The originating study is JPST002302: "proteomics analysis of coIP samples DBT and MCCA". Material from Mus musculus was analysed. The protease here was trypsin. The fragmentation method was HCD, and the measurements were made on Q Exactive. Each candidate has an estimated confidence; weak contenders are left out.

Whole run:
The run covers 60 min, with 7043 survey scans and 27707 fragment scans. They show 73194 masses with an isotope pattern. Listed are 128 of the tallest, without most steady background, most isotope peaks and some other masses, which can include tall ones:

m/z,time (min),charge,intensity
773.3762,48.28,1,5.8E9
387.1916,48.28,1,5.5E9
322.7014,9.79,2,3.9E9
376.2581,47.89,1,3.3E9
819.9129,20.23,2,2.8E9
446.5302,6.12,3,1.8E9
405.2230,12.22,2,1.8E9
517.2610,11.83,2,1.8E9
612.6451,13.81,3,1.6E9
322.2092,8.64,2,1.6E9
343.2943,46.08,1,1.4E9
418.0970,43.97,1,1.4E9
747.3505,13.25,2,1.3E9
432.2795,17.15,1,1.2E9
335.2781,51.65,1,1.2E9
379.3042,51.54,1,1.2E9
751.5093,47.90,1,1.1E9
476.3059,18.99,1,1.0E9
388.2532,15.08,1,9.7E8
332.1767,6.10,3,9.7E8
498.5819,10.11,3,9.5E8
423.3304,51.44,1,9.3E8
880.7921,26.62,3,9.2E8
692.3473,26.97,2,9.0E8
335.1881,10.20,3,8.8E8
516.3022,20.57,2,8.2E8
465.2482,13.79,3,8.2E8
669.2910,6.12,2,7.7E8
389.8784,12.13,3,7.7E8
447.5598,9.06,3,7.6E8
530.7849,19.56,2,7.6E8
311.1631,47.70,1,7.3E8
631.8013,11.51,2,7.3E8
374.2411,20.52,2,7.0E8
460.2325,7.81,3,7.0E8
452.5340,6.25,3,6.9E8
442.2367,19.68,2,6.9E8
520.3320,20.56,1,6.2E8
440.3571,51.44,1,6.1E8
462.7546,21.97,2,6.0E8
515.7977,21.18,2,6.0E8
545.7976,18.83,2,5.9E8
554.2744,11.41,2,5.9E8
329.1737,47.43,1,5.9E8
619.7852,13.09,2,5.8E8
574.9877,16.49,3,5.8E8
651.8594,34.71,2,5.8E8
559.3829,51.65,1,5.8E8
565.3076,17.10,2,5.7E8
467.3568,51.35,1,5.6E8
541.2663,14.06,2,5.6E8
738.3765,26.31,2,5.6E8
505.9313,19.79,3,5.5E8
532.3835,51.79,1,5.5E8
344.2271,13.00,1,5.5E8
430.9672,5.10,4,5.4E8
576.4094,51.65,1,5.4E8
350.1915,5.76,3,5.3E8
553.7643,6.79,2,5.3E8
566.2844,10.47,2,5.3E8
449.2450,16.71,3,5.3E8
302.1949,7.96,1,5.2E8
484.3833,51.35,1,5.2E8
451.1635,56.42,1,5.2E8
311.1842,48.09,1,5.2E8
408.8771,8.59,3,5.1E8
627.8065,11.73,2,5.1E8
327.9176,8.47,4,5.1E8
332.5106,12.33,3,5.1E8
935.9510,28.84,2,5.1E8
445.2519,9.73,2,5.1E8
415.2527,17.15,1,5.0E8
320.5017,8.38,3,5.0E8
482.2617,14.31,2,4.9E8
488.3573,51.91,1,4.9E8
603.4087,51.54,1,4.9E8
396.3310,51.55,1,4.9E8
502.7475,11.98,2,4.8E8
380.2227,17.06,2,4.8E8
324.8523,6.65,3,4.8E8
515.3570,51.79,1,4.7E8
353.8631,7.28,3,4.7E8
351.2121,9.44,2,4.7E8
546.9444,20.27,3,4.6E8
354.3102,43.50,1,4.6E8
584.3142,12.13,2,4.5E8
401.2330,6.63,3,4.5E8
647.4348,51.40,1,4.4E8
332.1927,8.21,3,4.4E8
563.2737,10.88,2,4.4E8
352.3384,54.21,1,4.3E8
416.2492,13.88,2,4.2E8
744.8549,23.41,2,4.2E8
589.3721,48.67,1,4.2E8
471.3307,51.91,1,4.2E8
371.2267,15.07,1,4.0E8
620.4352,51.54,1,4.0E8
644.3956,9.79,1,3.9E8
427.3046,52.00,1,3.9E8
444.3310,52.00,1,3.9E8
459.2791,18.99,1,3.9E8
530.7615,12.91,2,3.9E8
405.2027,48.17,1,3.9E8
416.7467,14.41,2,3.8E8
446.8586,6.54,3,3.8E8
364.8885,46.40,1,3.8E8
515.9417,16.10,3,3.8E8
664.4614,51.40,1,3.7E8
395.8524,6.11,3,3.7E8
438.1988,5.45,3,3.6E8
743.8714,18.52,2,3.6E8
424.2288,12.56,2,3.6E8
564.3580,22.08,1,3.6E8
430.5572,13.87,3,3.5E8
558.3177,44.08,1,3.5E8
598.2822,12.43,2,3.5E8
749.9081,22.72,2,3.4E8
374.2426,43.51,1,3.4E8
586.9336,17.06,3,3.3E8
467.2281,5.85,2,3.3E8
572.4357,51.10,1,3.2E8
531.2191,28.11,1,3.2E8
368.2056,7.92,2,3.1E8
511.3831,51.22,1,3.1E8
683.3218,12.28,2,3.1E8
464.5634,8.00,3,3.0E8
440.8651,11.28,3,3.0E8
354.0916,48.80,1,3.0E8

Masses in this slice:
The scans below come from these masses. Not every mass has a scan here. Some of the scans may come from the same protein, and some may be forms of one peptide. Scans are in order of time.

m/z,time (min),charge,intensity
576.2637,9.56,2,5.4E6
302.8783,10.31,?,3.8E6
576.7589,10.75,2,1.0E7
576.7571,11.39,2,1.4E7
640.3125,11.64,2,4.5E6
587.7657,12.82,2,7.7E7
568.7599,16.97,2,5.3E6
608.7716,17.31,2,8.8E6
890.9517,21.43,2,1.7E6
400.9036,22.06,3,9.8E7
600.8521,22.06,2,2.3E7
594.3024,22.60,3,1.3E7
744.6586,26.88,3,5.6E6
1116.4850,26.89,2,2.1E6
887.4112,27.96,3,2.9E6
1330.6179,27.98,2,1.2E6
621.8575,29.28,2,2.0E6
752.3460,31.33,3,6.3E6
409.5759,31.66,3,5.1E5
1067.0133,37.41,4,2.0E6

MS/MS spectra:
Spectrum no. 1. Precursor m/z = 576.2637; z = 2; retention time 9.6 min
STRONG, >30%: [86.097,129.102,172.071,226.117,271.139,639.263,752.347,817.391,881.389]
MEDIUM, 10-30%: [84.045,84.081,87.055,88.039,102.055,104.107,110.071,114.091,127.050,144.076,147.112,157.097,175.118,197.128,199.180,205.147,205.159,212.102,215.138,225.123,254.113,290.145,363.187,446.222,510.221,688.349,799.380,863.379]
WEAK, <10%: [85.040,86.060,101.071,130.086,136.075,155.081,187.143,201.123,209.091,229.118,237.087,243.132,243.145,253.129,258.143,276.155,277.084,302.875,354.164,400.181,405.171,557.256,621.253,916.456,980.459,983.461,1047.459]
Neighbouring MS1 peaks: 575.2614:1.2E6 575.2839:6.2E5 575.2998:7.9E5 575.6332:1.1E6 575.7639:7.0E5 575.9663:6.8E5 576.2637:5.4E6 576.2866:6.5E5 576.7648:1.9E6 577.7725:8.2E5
Ranking:
- NGVEIEM[Oxidation]SEK (confidence 99%)
Protein: Titin (Ttn, A2ASS6)
Ions assigned:
84.045 imm E-H2O
84.081 imm K-NH3
86.097 imm L/I
87.055 a1
102.055 imm E
129.102 y1-H2O
130.086 y1-NH3
144.076 a2
147.112 y1
157.097 internal GV
172.071 b2
201.123 internal VE-CO
215.138 internal EI-CO
225.123 internal EI-H2O
229.118 internal VE
243.132 internal EI
243.145 a3
253.129 b3-H2O
254.113 b3-NH3
258.143 y2-H2O
271.139 b3
276.155 y2
277.084 internal EM[Oxidation]
363.187 y3
400.181 b4
446.222 y4-CH4SO
510.221 y4
621.253 y5-H2O
639.263 y5
688.349 y6-CH4SO
752.347 y6
817.391 y7-CH4SO
863.379 y7-H2O
881.389 y7
916.456 y8-CH4SO
980.459 y8

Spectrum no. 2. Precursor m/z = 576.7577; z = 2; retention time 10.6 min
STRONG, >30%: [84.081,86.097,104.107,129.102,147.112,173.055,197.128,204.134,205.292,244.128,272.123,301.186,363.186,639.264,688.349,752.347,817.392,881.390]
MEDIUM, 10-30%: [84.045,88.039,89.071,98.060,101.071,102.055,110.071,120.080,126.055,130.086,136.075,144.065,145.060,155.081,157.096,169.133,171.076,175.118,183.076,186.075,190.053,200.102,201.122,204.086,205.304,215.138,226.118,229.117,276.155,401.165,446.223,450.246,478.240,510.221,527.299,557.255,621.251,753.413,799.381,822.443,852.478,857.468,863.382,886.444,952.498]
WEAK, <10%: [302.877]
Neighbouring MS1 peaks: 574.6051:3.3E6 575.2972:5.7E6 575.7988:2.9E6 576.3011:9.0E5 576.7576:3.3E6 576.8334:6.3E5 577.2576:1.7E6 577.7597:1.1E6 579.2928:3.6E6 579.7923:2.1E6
Against scan 1, this peptide measures about 0.99 Da heavier. The peaks in common include that scan's y1, y2, y3, y4, y5, y6 and y7. Moved by the same mass: that scan's b2 to 173.055, b3 to 272.123, b4 to 401.165.
Ranking:
- N[Deamidated]GVEIEM[Oxidation]SEK (confidence 98%)
Protein: Titin (Ttn, A2ASS6)
Ions assigned:
84.045 imm E-H2O
84.081 imm K-NH3
86.097 imm L/I
88.039 a1
102.055 imm E
129.102 y1-H2O
130.086 y1-NH3
145.060 a2
147.112 y1
173.055 b2
244.128 a3
272.123 b3
276.155 y2
363.186 y3
401.165 b4
446.223 y4-CH4SO
510.221 y4
621.251 y5-H2O
639.264 y5
688.349 y6-CH4SO
752.347 y6
817.392 y7-CH4SO
863.382 y7-H2O
881.390 y7

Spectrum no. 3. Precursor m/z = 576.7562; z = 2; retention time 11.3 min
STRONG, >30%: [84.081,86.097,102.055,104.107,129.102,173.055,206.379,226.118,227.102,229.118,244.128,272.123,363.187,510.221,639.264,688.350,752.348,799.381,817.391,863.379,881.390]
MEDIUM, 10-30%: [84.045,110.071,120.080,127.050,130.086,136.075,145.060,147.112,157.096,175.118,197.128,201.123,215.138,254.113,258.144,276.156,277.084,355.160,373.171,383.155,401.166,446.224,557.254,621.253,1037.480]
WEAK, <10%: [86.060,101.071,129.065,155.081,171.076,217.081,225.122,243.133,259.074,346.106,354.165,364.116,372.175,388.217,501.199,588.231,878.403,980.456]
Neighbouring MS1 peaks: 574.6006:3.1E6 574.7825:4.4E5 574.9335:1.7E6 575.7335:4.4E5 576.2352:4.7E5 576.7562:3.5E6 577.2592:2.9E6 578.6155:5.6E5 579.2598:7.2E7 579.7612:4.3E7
The same precursor as scan 2. Recurring here: scan 2's b4, y1, y2, y3, y4, y5, y6 and y7.
Ranking:
- N[Deamidated]GVEIEM[Oxidation]SEK (confidence 99%)
Protein: Titin (Ttn, A2ASS6)
Ions assigned:
84.045 imm E-H2O
84.081 imm K-NH3
86.097 imm L/I
102.055 imm E
129.102 y1-H2O
130.086 y1-NH3
145.060 a2
147.112 y1
157.096 internal GV
173.055 b2
201.123 internal VE-CO
215.138 internal EI-CO
217.081 internal SE
225.122 internal EI-H2O
229.118 internal VE
243.133 internal EI
244.128 a3
254.113 b3-H2O
258.144 y2-H2O
259.074 internal EM[Oxidation]-H2O
272.123 b3
276.156 y2
277.084 internal EM[Oxidation]
346.106 internal EM[Oxidation]S-H2O
354.165 internal EIE-H2O
363.187 y3
364.116 internal EM[Oxidation]S
372.175 internal EIE
373.171 a4
383.155 b4-H2O
401.166 b4
446.224 y4-CH4SO
510.221 y4
621.253 y5-H2O
639.264 y5
688.350 y6-CH4SO
752.348 y6
817.391 y7-CH4SO
863.379 y7-H2O
881.390 y7
980.456 y8
1037.480 y9

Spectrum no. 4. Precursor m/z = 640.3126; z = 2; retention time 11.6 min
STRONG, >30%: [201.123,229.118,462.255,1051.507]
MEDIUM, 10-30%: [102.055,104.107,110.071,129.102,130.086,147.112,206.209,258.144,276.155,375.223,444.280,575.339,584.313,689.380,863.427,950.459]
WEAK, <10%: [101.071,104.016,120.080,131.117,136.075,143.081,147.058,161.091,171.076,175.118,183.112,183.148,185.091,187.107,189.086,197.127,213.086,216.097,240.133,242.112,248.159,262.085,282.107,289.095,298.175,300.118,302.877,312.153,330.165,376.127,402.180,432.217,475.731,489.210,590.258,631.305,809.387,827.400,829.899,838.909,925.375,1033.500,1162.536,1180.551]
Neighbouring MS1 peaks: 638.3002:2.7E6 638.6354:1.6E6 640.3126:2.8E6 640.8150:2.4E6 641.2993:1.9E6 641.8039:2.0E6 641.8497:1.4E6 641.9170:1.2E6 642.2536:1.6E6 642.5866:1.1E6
Ranking:
- VETSC[Propionamide]NLSVEK (confidence 90%)
Protein: Titin (Ttn, A2ASS6)
Ions assigned:
102.055 imm E
129.102 y1-H2O
130.086 y1-NH3
147.112 y1
161.091 internal TS-CO
171.076 internal TS-H2O
187.107 internal SV
189.086 internal TS
201.123 a2
229.118 b2
258.144 y2-H2O
262.085 internal SC[Propionamide]
276.155 y2
289.095 internal C[Propionamide]N
312.153 b3-H2O
330.165 b3
375.223 y3
376.127 internal SC[Propionamide]N
402.180 internal C[Propionamide]NL
432.217 y7++
462.255 y4
475.731 y8++
489.210 internal SC[Propionamide]NL
575.339 y5
631.305 precursor-H2O++
689.380 y6
863.427 y7
950.459 y8
1033.500 y9-H2O
1051.507 y9
1162.536 y10-H2O
1180.551 y10

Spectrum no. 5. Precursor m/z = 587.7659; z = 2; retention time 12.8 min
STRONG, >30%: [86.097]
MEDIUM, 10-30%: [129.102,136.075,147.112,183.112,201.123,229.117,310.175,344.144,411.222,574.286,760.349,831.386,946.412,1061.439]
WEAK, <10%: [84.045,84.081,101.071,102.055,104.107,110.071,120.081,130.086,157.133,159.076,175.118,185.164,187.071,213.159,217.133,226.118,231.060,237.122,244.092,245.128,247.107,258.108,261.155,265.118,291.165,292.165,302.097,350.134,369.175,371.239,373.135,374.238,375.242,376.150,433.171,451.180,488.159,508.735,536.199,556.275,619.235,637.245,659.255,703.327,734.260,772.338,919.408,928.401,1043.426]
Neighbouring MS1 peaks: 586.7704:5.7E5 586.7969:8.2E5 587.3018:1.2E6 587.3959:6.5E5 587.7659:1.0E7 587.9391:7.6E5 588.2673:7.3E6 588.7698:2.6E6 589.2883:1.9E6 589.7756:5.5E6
Ranking:
- LDDAGEYTYK (confidence 99%)
Protein: Titin (Ttn, A2ASS6)
Ions assigned:
84.045 imm E-H2O
84.081 imm K-NH3
86.097 imm L/I
102.055 imm E
129.102 y1-H2O
130.086 y1-NH3
136.075 imm Y
147.112 y1
159.076 internal DA-CO
187.071 internal DA
201.123 a2
229.117 b2
231.060 internal DD
237.122 internal YT-CO
244.092 internal DAG
247.107 internal YT-H2O
258.108 internal AGE
265.118 internal YT
292.165 y2-H2O
302.097 internal DDA
310.175 y2
344.144 b3
350.134 internal GEY
373.135 internal DAGE
411.222 y3
451.180 internal GEYT
556.275 y4-H2O
574.286 y4
703.327 y5
760.349 y6
831.386 y7
928.401 y8-H2O
946.412 y8
1043.426 y9-H2O
1061.439 y9

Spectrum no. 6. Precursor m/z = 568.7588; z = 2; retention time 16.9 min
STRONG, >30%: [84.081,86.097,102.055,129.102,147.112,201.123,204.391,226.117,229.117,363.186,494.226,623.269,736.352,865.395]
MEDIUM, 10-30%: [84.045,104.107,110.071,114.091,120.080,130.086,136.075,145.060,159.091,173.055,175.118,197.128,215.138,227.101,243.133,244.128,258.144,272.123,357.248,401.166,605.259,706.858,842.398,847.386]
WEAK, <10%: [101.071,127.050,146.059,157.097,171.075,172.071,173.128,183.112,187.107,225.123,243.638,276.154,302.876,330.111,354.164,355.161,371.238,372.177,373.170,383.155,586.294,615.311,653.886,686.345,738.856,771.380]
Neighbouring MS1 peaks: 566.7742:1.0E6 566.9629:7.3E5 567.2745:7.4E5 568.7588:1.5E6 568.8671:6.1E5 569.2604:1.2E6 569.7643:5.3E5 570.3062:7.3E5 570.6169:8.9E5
Relative to scan 3, this peptide measures about 15.99 Da lighter. The peaks in common include that scan's b2, b3, b4, y1, y2 and y3. Moved by the same mass: that scan's y4 to 494.226, y5 to 623.269, y6 to 736.352, y7 to 865.395.
Ranking:
- N[Deamidated]GVEIEMSEK (confidence 98%)
Protein: Titin (Ttn, A2ASS6)
Ions assigned:
84.045 imm E-H2O
84.081 imm K-NH3
86.097 imm L/I
102.055 imm E
129.102 y1-H2O
130.086 y1-NH3
145.060 a2
147.112 y1
157.097 internal GV
173.055 b2
201.123 internal VE-CO
215.138 internal EI-CO
225.123 internal EI-H2O
229.117 internal VE
243.133 internal EI
244.128 a3
258.144 y2-H2O
272.123 b3
276.154 y2
354.164 internal EIE-H2O
363.186 y3
372.177 internal EIE
373.170 a4
383.155 b4-H2O
401.166 b4
494.226 y4
605.259 y5-H2O
623.269 y5
736.352 y6
847.386 y7-H2O
865.395 y7

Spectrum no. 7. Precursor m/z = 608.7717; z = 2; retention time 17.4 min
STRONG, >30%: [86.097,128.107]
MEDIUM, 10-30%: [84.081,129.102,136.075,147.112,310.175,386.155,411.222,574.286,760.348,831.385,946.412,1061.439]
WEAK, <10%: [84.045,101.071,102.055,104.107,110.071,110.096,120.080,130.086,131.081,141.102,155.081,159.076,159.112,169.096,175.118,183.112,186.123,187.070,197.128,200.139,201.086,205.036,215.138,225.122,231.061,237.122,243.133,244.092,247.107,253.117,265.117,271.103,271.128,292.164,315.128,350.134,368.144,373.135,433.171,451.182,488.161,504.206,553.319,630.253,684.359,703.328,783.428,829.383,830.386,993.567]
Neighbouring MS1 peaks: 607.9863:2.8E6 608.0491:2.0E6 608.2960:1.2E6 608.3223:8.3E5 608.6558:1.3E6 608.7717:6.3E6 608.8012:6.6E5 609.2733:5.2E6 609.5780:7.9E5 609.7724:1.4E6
Compared with scan 5, the neutral mass is about 42.01 Da heavier. Recurring here: scan 5's y2, y3, y4, y5, y6, y7, y8 and y9. Moved by the same mass: scan 5's b2 to 271.128, b3 to 386.155.
Ranking:
- [Acetyl]-LDDAGEYTYK (confidence 85%)
Protein: Titin (Ttn, A2ASS6)
Ions assigned:
84.045 imm E-H2O
84.081 imm K-NH3
86.097 imm L/I
102.055 imm E
128.107 a1
129.102 y1-H2O
130.086 y1-NH3
136.075 imm Y
147.112 y1
159.076 internal DA-CO
187.070 internal DA
231.061 internal DD
237.122 internal YT-CO
243.133 a2
244.092 internal DAG
247.107 internal YT-H2O
253.117 b2-H2O
265.117 internal YT
271.128 b2
292.164 y2-H2O
310.175 y2
350.134 internal GEY
368.144 b3-H2O
373.135 internal DAGE
386.155 b3
411.222 y3
451.182 internal GEYT
574.286 y4
703.328 y5
760.348 y6
831.385 y7
946.412 y8
1061.439 y9

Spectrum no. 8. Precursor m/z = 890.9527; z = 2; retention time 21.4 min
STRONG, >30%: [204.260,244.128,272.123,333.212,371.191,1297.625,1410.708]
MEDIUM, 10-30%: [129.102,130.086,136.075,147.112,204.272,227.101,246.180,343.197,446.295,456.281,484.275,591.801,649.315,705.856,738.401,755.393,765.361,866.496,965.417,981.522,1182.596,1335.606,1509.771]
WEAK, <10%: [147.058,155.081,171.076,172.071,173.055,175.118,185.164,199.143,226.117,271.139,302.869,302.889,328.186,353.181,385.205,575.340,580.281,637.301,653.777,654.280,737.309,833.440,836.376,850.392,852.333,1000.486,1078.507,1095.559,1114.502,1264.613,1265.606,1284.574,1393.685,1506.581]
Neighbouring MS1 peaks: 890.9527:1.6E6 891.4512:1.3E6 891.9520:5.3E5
Ranking:
- N[Deamidated]GVVLDSNDKYEISVK (confidence 98%)
Protein: Titin (Ttn, A2ASS6)
Ions assigned:
129.102 y1-H2O
130.086 y1-NH3
136.075 imm Y
147.112 y1
173.055 b2
199.143 internal VV
244.128 a3
246.180 y2
272.123 b3
328.186 internal VLD
333.212 y3
343.197 a4
353.181 b4-H2O
371.191 b4
446.295 y4
456.281 a5
484.275 b5
575.340 y5
591.801 y10++
649.315 y11++
705.856 y12++
738.401 y6
755.393 y13++
833.440 y15++
866.496 y7
981.522 y8
1095.559 y9
1182.596 y10
1297.625 y11
1335.606 b12
1393.685 y12-NH3
1410.708 y12
1509.771 y13

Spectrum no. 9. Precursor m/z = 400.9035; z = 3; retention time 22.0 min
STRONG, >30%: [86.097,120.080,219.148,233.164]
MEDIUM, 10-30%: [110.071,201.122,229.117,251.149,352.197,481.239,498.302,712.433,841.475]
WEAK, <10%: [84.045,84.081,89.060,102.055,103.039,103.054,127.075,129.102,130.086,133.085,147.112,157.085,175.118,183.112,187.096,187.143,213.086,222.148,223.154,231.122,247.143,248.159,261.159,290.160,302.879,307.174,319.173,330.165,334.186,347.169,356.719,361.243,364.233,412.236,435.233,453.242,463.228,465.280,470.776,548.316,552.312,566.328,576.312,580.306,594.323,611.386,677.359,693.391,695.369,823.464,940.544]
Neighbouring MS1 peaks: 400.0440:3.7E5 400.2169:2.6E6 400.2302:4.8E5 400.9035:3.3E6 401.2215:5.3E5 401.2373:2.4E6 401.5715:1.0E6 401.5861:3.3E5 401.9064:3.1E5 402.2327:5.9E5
Ranking:
- LFVETLHITK (confidence 99%)
Protein: Titin (Ttn, A2ASS6)
Ions assigned:
84.045 imm E-H2O
84.081 imm K-NH3
86.097 imm L/I
102.055 imm E
110.071 imm H
120.080 imm F
129.102 y1-H2O
130.086 y1-NH3
147.112 y1
201.122 internal VE-CO
219.148 internal FV-CO
223.154 internal LH-CO
229.117 internal VE
233.164 a2
247.143 internal FV
248.159 y2
251.149 internal LH
261.159 b2
330.165 internal VET
334.186 internal TLH-H2O
352.197 internal TLH
356.719 y6++
361.243 y3
364.233 internal LHI
412.236 y7-H2O++
465.280 internal TLHI
470.776 y8++
481.239 internal ETLH
498.302 y4
611.386 y5
712.433 y6
823.464 y7-H2O
841.475 y7
940.544 y8

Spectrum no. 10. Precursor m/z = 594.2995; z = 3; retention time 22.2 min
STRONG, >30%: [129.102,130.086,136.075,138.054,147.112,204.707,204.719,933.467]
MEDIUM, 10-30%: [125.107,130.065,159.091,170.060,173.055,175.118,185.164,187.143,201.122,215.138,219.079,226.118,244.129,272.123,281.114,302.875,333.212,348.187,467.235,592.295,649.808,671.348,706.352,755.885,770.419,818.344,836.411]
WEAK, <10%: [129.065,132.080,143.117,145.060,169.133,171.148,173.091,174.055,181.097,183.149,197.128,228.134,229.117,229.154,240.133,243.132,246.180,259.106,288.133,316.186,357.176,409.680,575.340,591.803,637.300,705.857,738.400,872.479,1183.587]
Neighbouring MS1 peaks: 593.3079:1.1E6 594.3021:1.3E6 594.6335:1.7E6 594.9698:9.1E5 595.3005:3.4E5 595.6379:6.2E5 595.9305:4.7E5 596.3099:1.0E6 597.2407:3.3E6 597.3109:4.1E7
Same neutral mass as scan 8, in a different charge state. Recurring here: that scan's b3, y1, y2, y3, y5, y6, y10++ and y12++.
Ranking:
- N[Deamidated]GVVLDSNDKYEISVK (confidence 80%)
- NGVVLDSN[Deamidated]DKYEISVK (confidence 20%)
The fragments leave the site open.
Protein: Titin (Ttn, A2ASS6)
Ions assigned, assuming the first:
129.102 y1-H2O
130.086 y1-NH3
136.075 imm Y
145.060 a2
147.112 y1
173.055 b2
215.138 y4-NH3++
229.154 y2-NH3
244.129 a3
246.180 y2
272.123 b3
316.186 y3-NH3
333.212 y3
575.340 y5
591.803 y10++
705.857 y12++
738.400 y6

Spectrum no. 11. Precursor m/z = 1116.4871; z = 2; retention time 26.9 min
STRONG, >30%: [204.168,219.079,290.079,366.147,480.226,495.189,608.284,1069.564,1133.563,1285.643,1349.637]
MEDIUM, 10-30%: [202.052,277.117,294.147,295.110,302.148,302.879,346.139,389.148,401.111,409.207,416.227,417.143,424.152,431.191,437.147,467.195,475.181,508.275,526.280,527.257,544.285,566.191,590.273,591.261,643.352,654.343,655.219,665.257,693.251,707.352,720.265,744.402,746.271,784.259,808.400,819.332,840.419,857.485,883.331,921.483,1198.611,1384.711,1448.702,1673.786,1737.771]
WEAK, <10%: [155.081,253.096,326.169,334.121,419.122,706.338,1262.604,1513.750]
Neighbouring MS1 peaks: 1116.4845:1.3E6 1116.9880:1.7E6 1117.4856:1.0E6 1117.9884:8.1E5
Ranking:
- AM[Oxidation]FEC[Carbamidomethyl]EVSEPDITVQWM[Oxidation]K (confidence 99%)
Protein: Titin (Ttn, A2ASS6)
Ions assigned:
155.081 b2-CH4SO
219.079 b2
277.117 y2-NH3
290.079 internal EC[Carbamidomethyl]
294.147 y2
295.110 internal M[Oxidation]F
302.148 b3-CH4SO
326.169 internal PDI
334.121 internal WM[Oxidation]
366.147 b3
389.148 internal C[Carbamidomethyl]EV
401.111 internal EC[Carbamidomethyl]E-H2O
416.227 y3-CH4SO
419.122 internal EC[Carbamidomethyl]E
424.152 internal M[Oxidation]FE
431.191 b4-CH4SO
437.147 internal FEC[Carbamidomethyl]
467.195 a4
480.226 y3
495.189 b4
544.285 y4-CH4SO
566.191 internal FEC[Carbamidomethyl]E
590.273 y4-H2O
591.261 y4-NH3
608.284 y4
643.352 y5-CH4SO
654.343 internal PDITVQ
655.219 b5
707.352 y5
720.265 b6-CH4SO
744.402 y6-CH4SO
784.259 b6
808.400 y6
819.332 b7-CH4SO
857.485 y7-CH4SO
883.331 b7
921.483 y7
1069.564 y9-CH4SO
1133.563 y9
1198.611 y10-CH4SO
1262.604 y10
1285.643 y11-CH4SO
1349.637 y11
1384.711 y12-CH4SO
1448.702 y12
1513.750 y13-CH4SO
1673.786 y14-CH4SO
1737.771 y14

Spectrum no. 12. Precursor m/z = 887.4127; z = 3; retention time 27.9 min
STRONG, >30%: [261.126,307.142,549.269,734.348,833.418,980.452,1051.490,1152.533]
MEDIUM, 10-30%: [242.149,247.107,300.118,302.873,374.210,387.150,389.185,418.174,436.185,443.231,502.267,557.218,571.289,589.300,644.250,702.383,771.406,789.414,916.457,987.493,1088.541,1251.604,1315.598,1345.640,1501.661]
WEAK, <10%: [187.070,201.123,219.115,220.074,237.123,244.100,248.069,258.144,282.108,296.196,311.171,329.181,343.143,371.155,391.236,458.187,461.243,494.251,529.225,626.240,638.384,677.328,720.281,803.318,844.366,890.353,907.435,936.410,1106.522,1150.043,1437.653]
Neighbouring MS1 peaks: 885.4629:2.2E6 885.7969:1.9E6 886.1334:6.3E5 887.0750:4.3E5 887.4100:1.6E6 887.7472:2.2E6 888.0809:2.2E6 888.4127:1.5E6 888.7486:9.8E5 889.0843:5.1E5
Ranking:
- LM[Oxidation]LQSISPSDAGEYTAM[Oxidation]VGQLEC[Carbamidomethyl]K (confidence 99%)
Protein: Titin (Ttn, A2ASS6)
Ions assigned:
187.070 internal DA
201.123 internal SI
242.149 internal LQ
261.126 b2
282.108 internal PSD-H2O
300.118 internal PSD
307.142 y2
311.171 internal LQS-H2O
329.181 internal LQS
371.155 internal PSDA
374.210 b3
387.150 internal SPSD
389.185 internal M[Oxidation]LQ
418.174 y3-H2O
436.185 y3
502.267 b4
549.269 y4
557.218 internal PSDAGE
571.289 b5-H2O
589.300 b5
638.384 b6-CH4SO
677.328 y5
702.383 b6
734.348 y6
771.406 b7-H2O
789.414 b7
833.418 y7
844.366 y15++
916.457 y8-CH4SO
936.410 y17++
980.452 y8
987.493 y9-CH4SO
1051.490 y9
1088.541 y10-CH4SO
1152.533 y10
1251.604 y11-CH4SO
1315.598 y11
1501.661 y13

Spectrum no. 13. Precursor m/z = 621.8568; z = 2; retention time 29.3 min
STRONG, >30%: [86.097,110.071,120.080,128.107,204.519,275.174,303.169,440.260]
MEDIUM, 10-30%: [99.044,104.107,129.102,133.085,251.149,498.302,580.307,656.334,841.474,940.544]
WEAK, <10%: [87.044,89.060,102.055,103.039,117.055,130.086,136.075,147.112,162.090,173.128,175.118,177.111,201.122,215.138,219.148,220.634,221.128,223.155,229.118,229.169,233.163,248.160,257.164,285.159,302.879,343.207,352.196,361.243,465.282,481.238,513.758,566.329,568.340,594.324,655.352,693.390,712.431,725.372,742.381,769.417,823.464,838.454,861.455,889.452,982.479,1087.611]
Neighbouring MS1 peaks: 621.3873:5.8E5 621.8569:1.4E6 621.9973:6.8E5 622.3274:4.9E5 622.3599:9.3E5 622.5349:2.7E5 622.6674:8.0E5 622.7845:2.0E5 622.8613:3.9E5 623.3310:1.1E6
Against scan 9, the neutral mass is about 42.01 Da heavier. Recurring here: scan 9's y1, y2, y3, y4, y6, y7 and y8. Moved by the same mass: that scan's b2 to 303.169.
Ranking:
- [Acetyl]-LFVETLHITK (confidence 80%)
Protein: Titin (Ttn, A2ASS6), if the peptide is right
Ions assigned:
86.097 imm L/I
102.055 imm E
110.071 imm H
120.080 imm F
128.107 a1
129.102 y1-H2O
130.086 y1-NH3
147.112 y1
201.122 internal VE-CO
215.138 internal TL
223.155 internal LH-CO
229.118 internal VE
248.160 y2
251.149 internal LH
275.174 a2
285.159 b2-H2O
303.169 b2
352.196 internal TLH
361.243 y3
465.282 internal TLHI
481.238 internal ETLH
498.302 y4
712.431 y6
823.464 y7-H2O
841.474 y7
940.544 y8
1087.611 y9

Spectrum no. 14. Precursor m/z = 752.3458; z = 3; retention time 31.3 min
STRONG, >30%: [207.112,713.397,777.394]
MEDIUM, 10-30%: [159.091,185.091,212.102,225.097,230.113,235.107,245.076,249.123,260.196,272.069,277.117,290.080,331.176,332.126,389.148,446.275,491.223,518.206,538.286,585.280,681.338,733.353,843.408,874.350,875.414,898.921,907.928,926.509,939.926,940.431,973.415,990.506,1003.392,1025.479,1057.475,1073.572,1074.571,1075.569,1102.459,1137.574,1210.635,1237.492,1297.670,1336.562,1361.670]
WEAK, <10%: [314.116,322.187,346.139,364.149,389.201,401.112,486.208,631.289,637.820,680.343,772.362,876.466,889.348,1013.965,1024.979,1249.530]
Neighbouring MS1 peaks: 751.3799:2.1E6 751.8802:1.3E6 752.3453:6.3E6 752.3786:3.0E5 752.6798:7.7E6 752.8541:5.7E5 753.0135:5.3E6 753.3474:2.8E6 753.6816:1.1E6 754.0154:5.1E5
Ranking:
- AASFEC[Carbamidomethyl]EVSHFNVPSM[Oxidation]WLK (confidence 99%)
Protein: Titin (Ttn, A2ASS6)
Ions assigned:
159.091 imm W
212.102 b3-H2O
230.113 b3
260.196 y2
314.116 internal PSM[Oxidation]-H2O
332.126 internal PSM[Oxidation]
346.139 internal SFE-H2O
364.149 internal SFE
389.148 internal C[Carbamidomethyl]EV
389.201 y6++
446.275 y3
486.208 internal SHFN
518.206 internal PSM[Oxidation]W
631.289 internal PSM[Oxidation]WL
637.820 y10++
680.343 y5
681.338 y11++
713.397 y6-CH4SO
777.394 y6
843.408 y14-CH4SO++
875.414 y14++
876.466 y7
907.928 y15-CH4SO++
926.509 y8-CH4SO
939.926 y15++
940.431 y15++ isotope
990.506 y8
1073.572 y9-CH4SO
1074.571 y9-CH4SO isotope
1075.569 y9-CH4SO 2nd isotope
1137.574 y9
1210.635 y10-CH4SO
1297.670 y11-CH4SO
1361.670 y11

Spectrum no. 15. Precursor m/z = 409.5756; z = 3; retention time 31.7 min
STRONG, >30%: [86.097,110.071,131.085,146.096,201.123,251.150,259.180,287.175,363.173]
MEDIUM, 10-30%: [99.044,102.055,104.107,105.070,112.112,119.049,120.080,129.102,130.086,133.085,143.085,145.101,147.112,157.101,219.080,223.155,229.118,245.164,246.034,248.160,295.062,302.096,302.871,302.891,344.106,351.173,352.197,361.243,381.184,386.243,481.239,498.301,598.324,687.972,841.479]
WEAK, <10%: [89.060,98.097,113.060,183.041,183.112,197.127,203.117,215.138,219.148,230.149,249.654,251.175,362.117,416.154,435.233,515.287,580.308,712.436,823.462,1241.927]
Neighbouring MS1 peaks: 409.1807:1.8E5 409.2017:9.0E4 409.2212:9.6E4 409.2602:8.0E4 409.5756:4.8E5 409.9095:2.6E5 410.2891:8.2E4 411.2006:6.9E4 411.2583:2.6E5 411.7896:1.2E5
Against scan 9, this peptide measures about 26.02 Da heavier. Recurring here: that scan's y1, y2, y3, y4, y6 and y7. Shifted by that mass: scan 9's b2 to 287.175.
Ranking:
- [Delta:H(2)C(2)]-LFVETLHITK (confidence 85%)
Protein: Titin (Ttn, A2ASS6)
Ions assigned:
86.097 imm L/I
102.055 imm E
110.071 imm H
112.112 a1
120.080 imm F
129.102 y1-H2O
130.086 y1-NH3
147.112 y1
230.149 y2-H2O
248.160 y2
249.654 y4++
259.180 a2
287.175 b2
352.197 internal TLH
361.243 y3
386.243 b3
481.239 internal ETLH
498.301 y4
515.287 b4
598.324 b5-H2O
712.436 y6
823.462 y7-H2O
841.479 y7

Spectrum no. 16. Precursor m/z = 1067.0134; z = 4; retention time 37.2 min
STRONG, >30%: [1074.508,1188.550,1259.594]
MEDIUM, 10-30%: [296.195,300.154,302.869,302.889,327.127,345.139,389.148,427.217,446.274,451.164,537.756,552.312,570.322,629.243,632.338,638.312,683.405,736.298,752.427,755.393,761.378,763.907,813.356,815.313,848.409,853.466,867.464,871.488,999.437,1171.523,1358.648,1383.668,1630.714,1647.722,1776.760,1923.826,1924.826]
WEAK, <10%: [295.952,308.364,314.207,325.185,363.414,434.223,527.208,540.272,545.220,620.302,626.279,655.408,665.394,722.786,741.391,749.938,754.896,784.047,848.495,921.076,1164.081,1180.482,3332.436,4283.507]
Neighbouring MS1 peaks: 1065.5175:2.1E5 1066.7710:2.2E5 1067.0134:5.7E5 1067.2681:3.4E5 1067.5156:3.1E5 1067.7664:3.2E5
Ranking:
- LTVAGGAISTPLTDQTVAESQEAVFEC[Carbamidomethyl]EVANPESEGEWLK isolated at M+2 (confidence 90%)
Protein: Titin (Ttn, A2ASS6)
Ions assigned:
296.195 b3-H2O
300.154 internal VAE
314.207 b3
327.127 internal TDQ-H2O
345.139 internal TDQ
389.148 internal C[Carbamidomethyl]EV
427.217 internal PLTD
446.274 y3
537.756 y9++
552.312 b7-H2O
570.322 b7
629.243 internal PESEGE
632.338 y5
655.408 a8
665.394 b8-H2O
683.405 b8
752.427 b9-H2O
761.378 y6
848.409 y7
853.466 b10-H2O
871.488 b10
1074.508 y9
1171.523 y10-NH3
1188.550 y10
1259.594 y11
1358.648 y12
1630.714 y14-NH3
1647.722 y14
1776.760 y15
1923.826 y16
1924.826 y16 isotope

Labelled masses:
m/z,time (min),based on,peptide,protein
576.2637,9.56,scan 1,NGVEIEM[Oxidation]SEK,Ttn
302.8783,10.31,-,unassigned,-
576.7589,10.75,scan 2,N[Deamidated]GVEIEM[Oxidation]SEK,Ttn
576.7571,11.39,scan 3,N[Deamidated]GVEIEM[Oxidation]SEK,Ttn
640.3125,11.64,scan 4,VETSC[Propionamide]NLSVEK,Ttn
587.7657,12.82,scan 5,LDDAGEYTYK,Ttn
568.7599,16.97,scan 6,N[Deamidated]GVEIEMSEK,Ttn
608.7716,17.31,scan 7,[Acetyl]-LDDAGEYTYK,Ttn
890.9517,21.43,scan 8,N[Deamidated]GVVLDSNDKYEISVK,Ttn
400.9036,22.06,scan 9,LFVETLHITK,Ttn
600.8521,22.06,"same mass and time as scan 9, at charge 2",LFVETLHITK,Ttn
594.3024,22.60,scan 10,N[Deamidated]GVVLDSNDKYEISVK (site uncertain),Ttn
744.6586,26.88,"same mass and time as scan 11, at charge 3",AM[Oxidation]FEC[Carbamidomethyl]EVSEPDITVQWM[Oxidation]K,Ttn
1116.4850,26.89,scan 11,AM[Oxidation]FEC[Carbamidomethyl]EVSEPDITVQWM[Oxidation]K,Ttn
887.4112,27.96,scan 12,LM[Oxidation]LQSISPSDAGEYTAM[Oxidation]VGQLEC[Carbamidomethyl]K,Ttn
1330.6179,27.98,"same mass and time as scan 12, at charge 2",LM[Oxidation]LQSISPSDAGEYTAM[Oxidation]VGQLEC[Carbamidomethyl]K,Ttn
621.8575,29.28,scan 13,[Acetyl]-LFVETLHITK (uncertain),"Ttn, if the peptide is right"
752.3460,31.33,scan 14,AASFEC[Carbamidomethyl]EVSHFNVPSM[Oxidation]WLK,Ttn
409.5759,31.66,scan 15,[Delta:H(2)C(2)]-LFVETLHITK,Ttn
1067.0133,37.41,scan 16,LTVAGGAISTPLTDQTVAESQEAVFEC[Carbamidomethyl]EVANPESEGEWLK isolated at M+2,Ttn

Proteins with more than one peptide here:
- Scans 1, 2, 3, 4, 5, 6, 7, 8, 9, 10, 11, 12, 14, 15 and 16: 9 peptides of Titin (Ttn, A2ASS6). These scans cover residues 2528-2538, 2621-2660, 2689-2698, 2749-2764, 2857-2880, 2883-2892, 2904-2932 and 3081-3098 of its 35213 residues. Scan 13 may belong here too.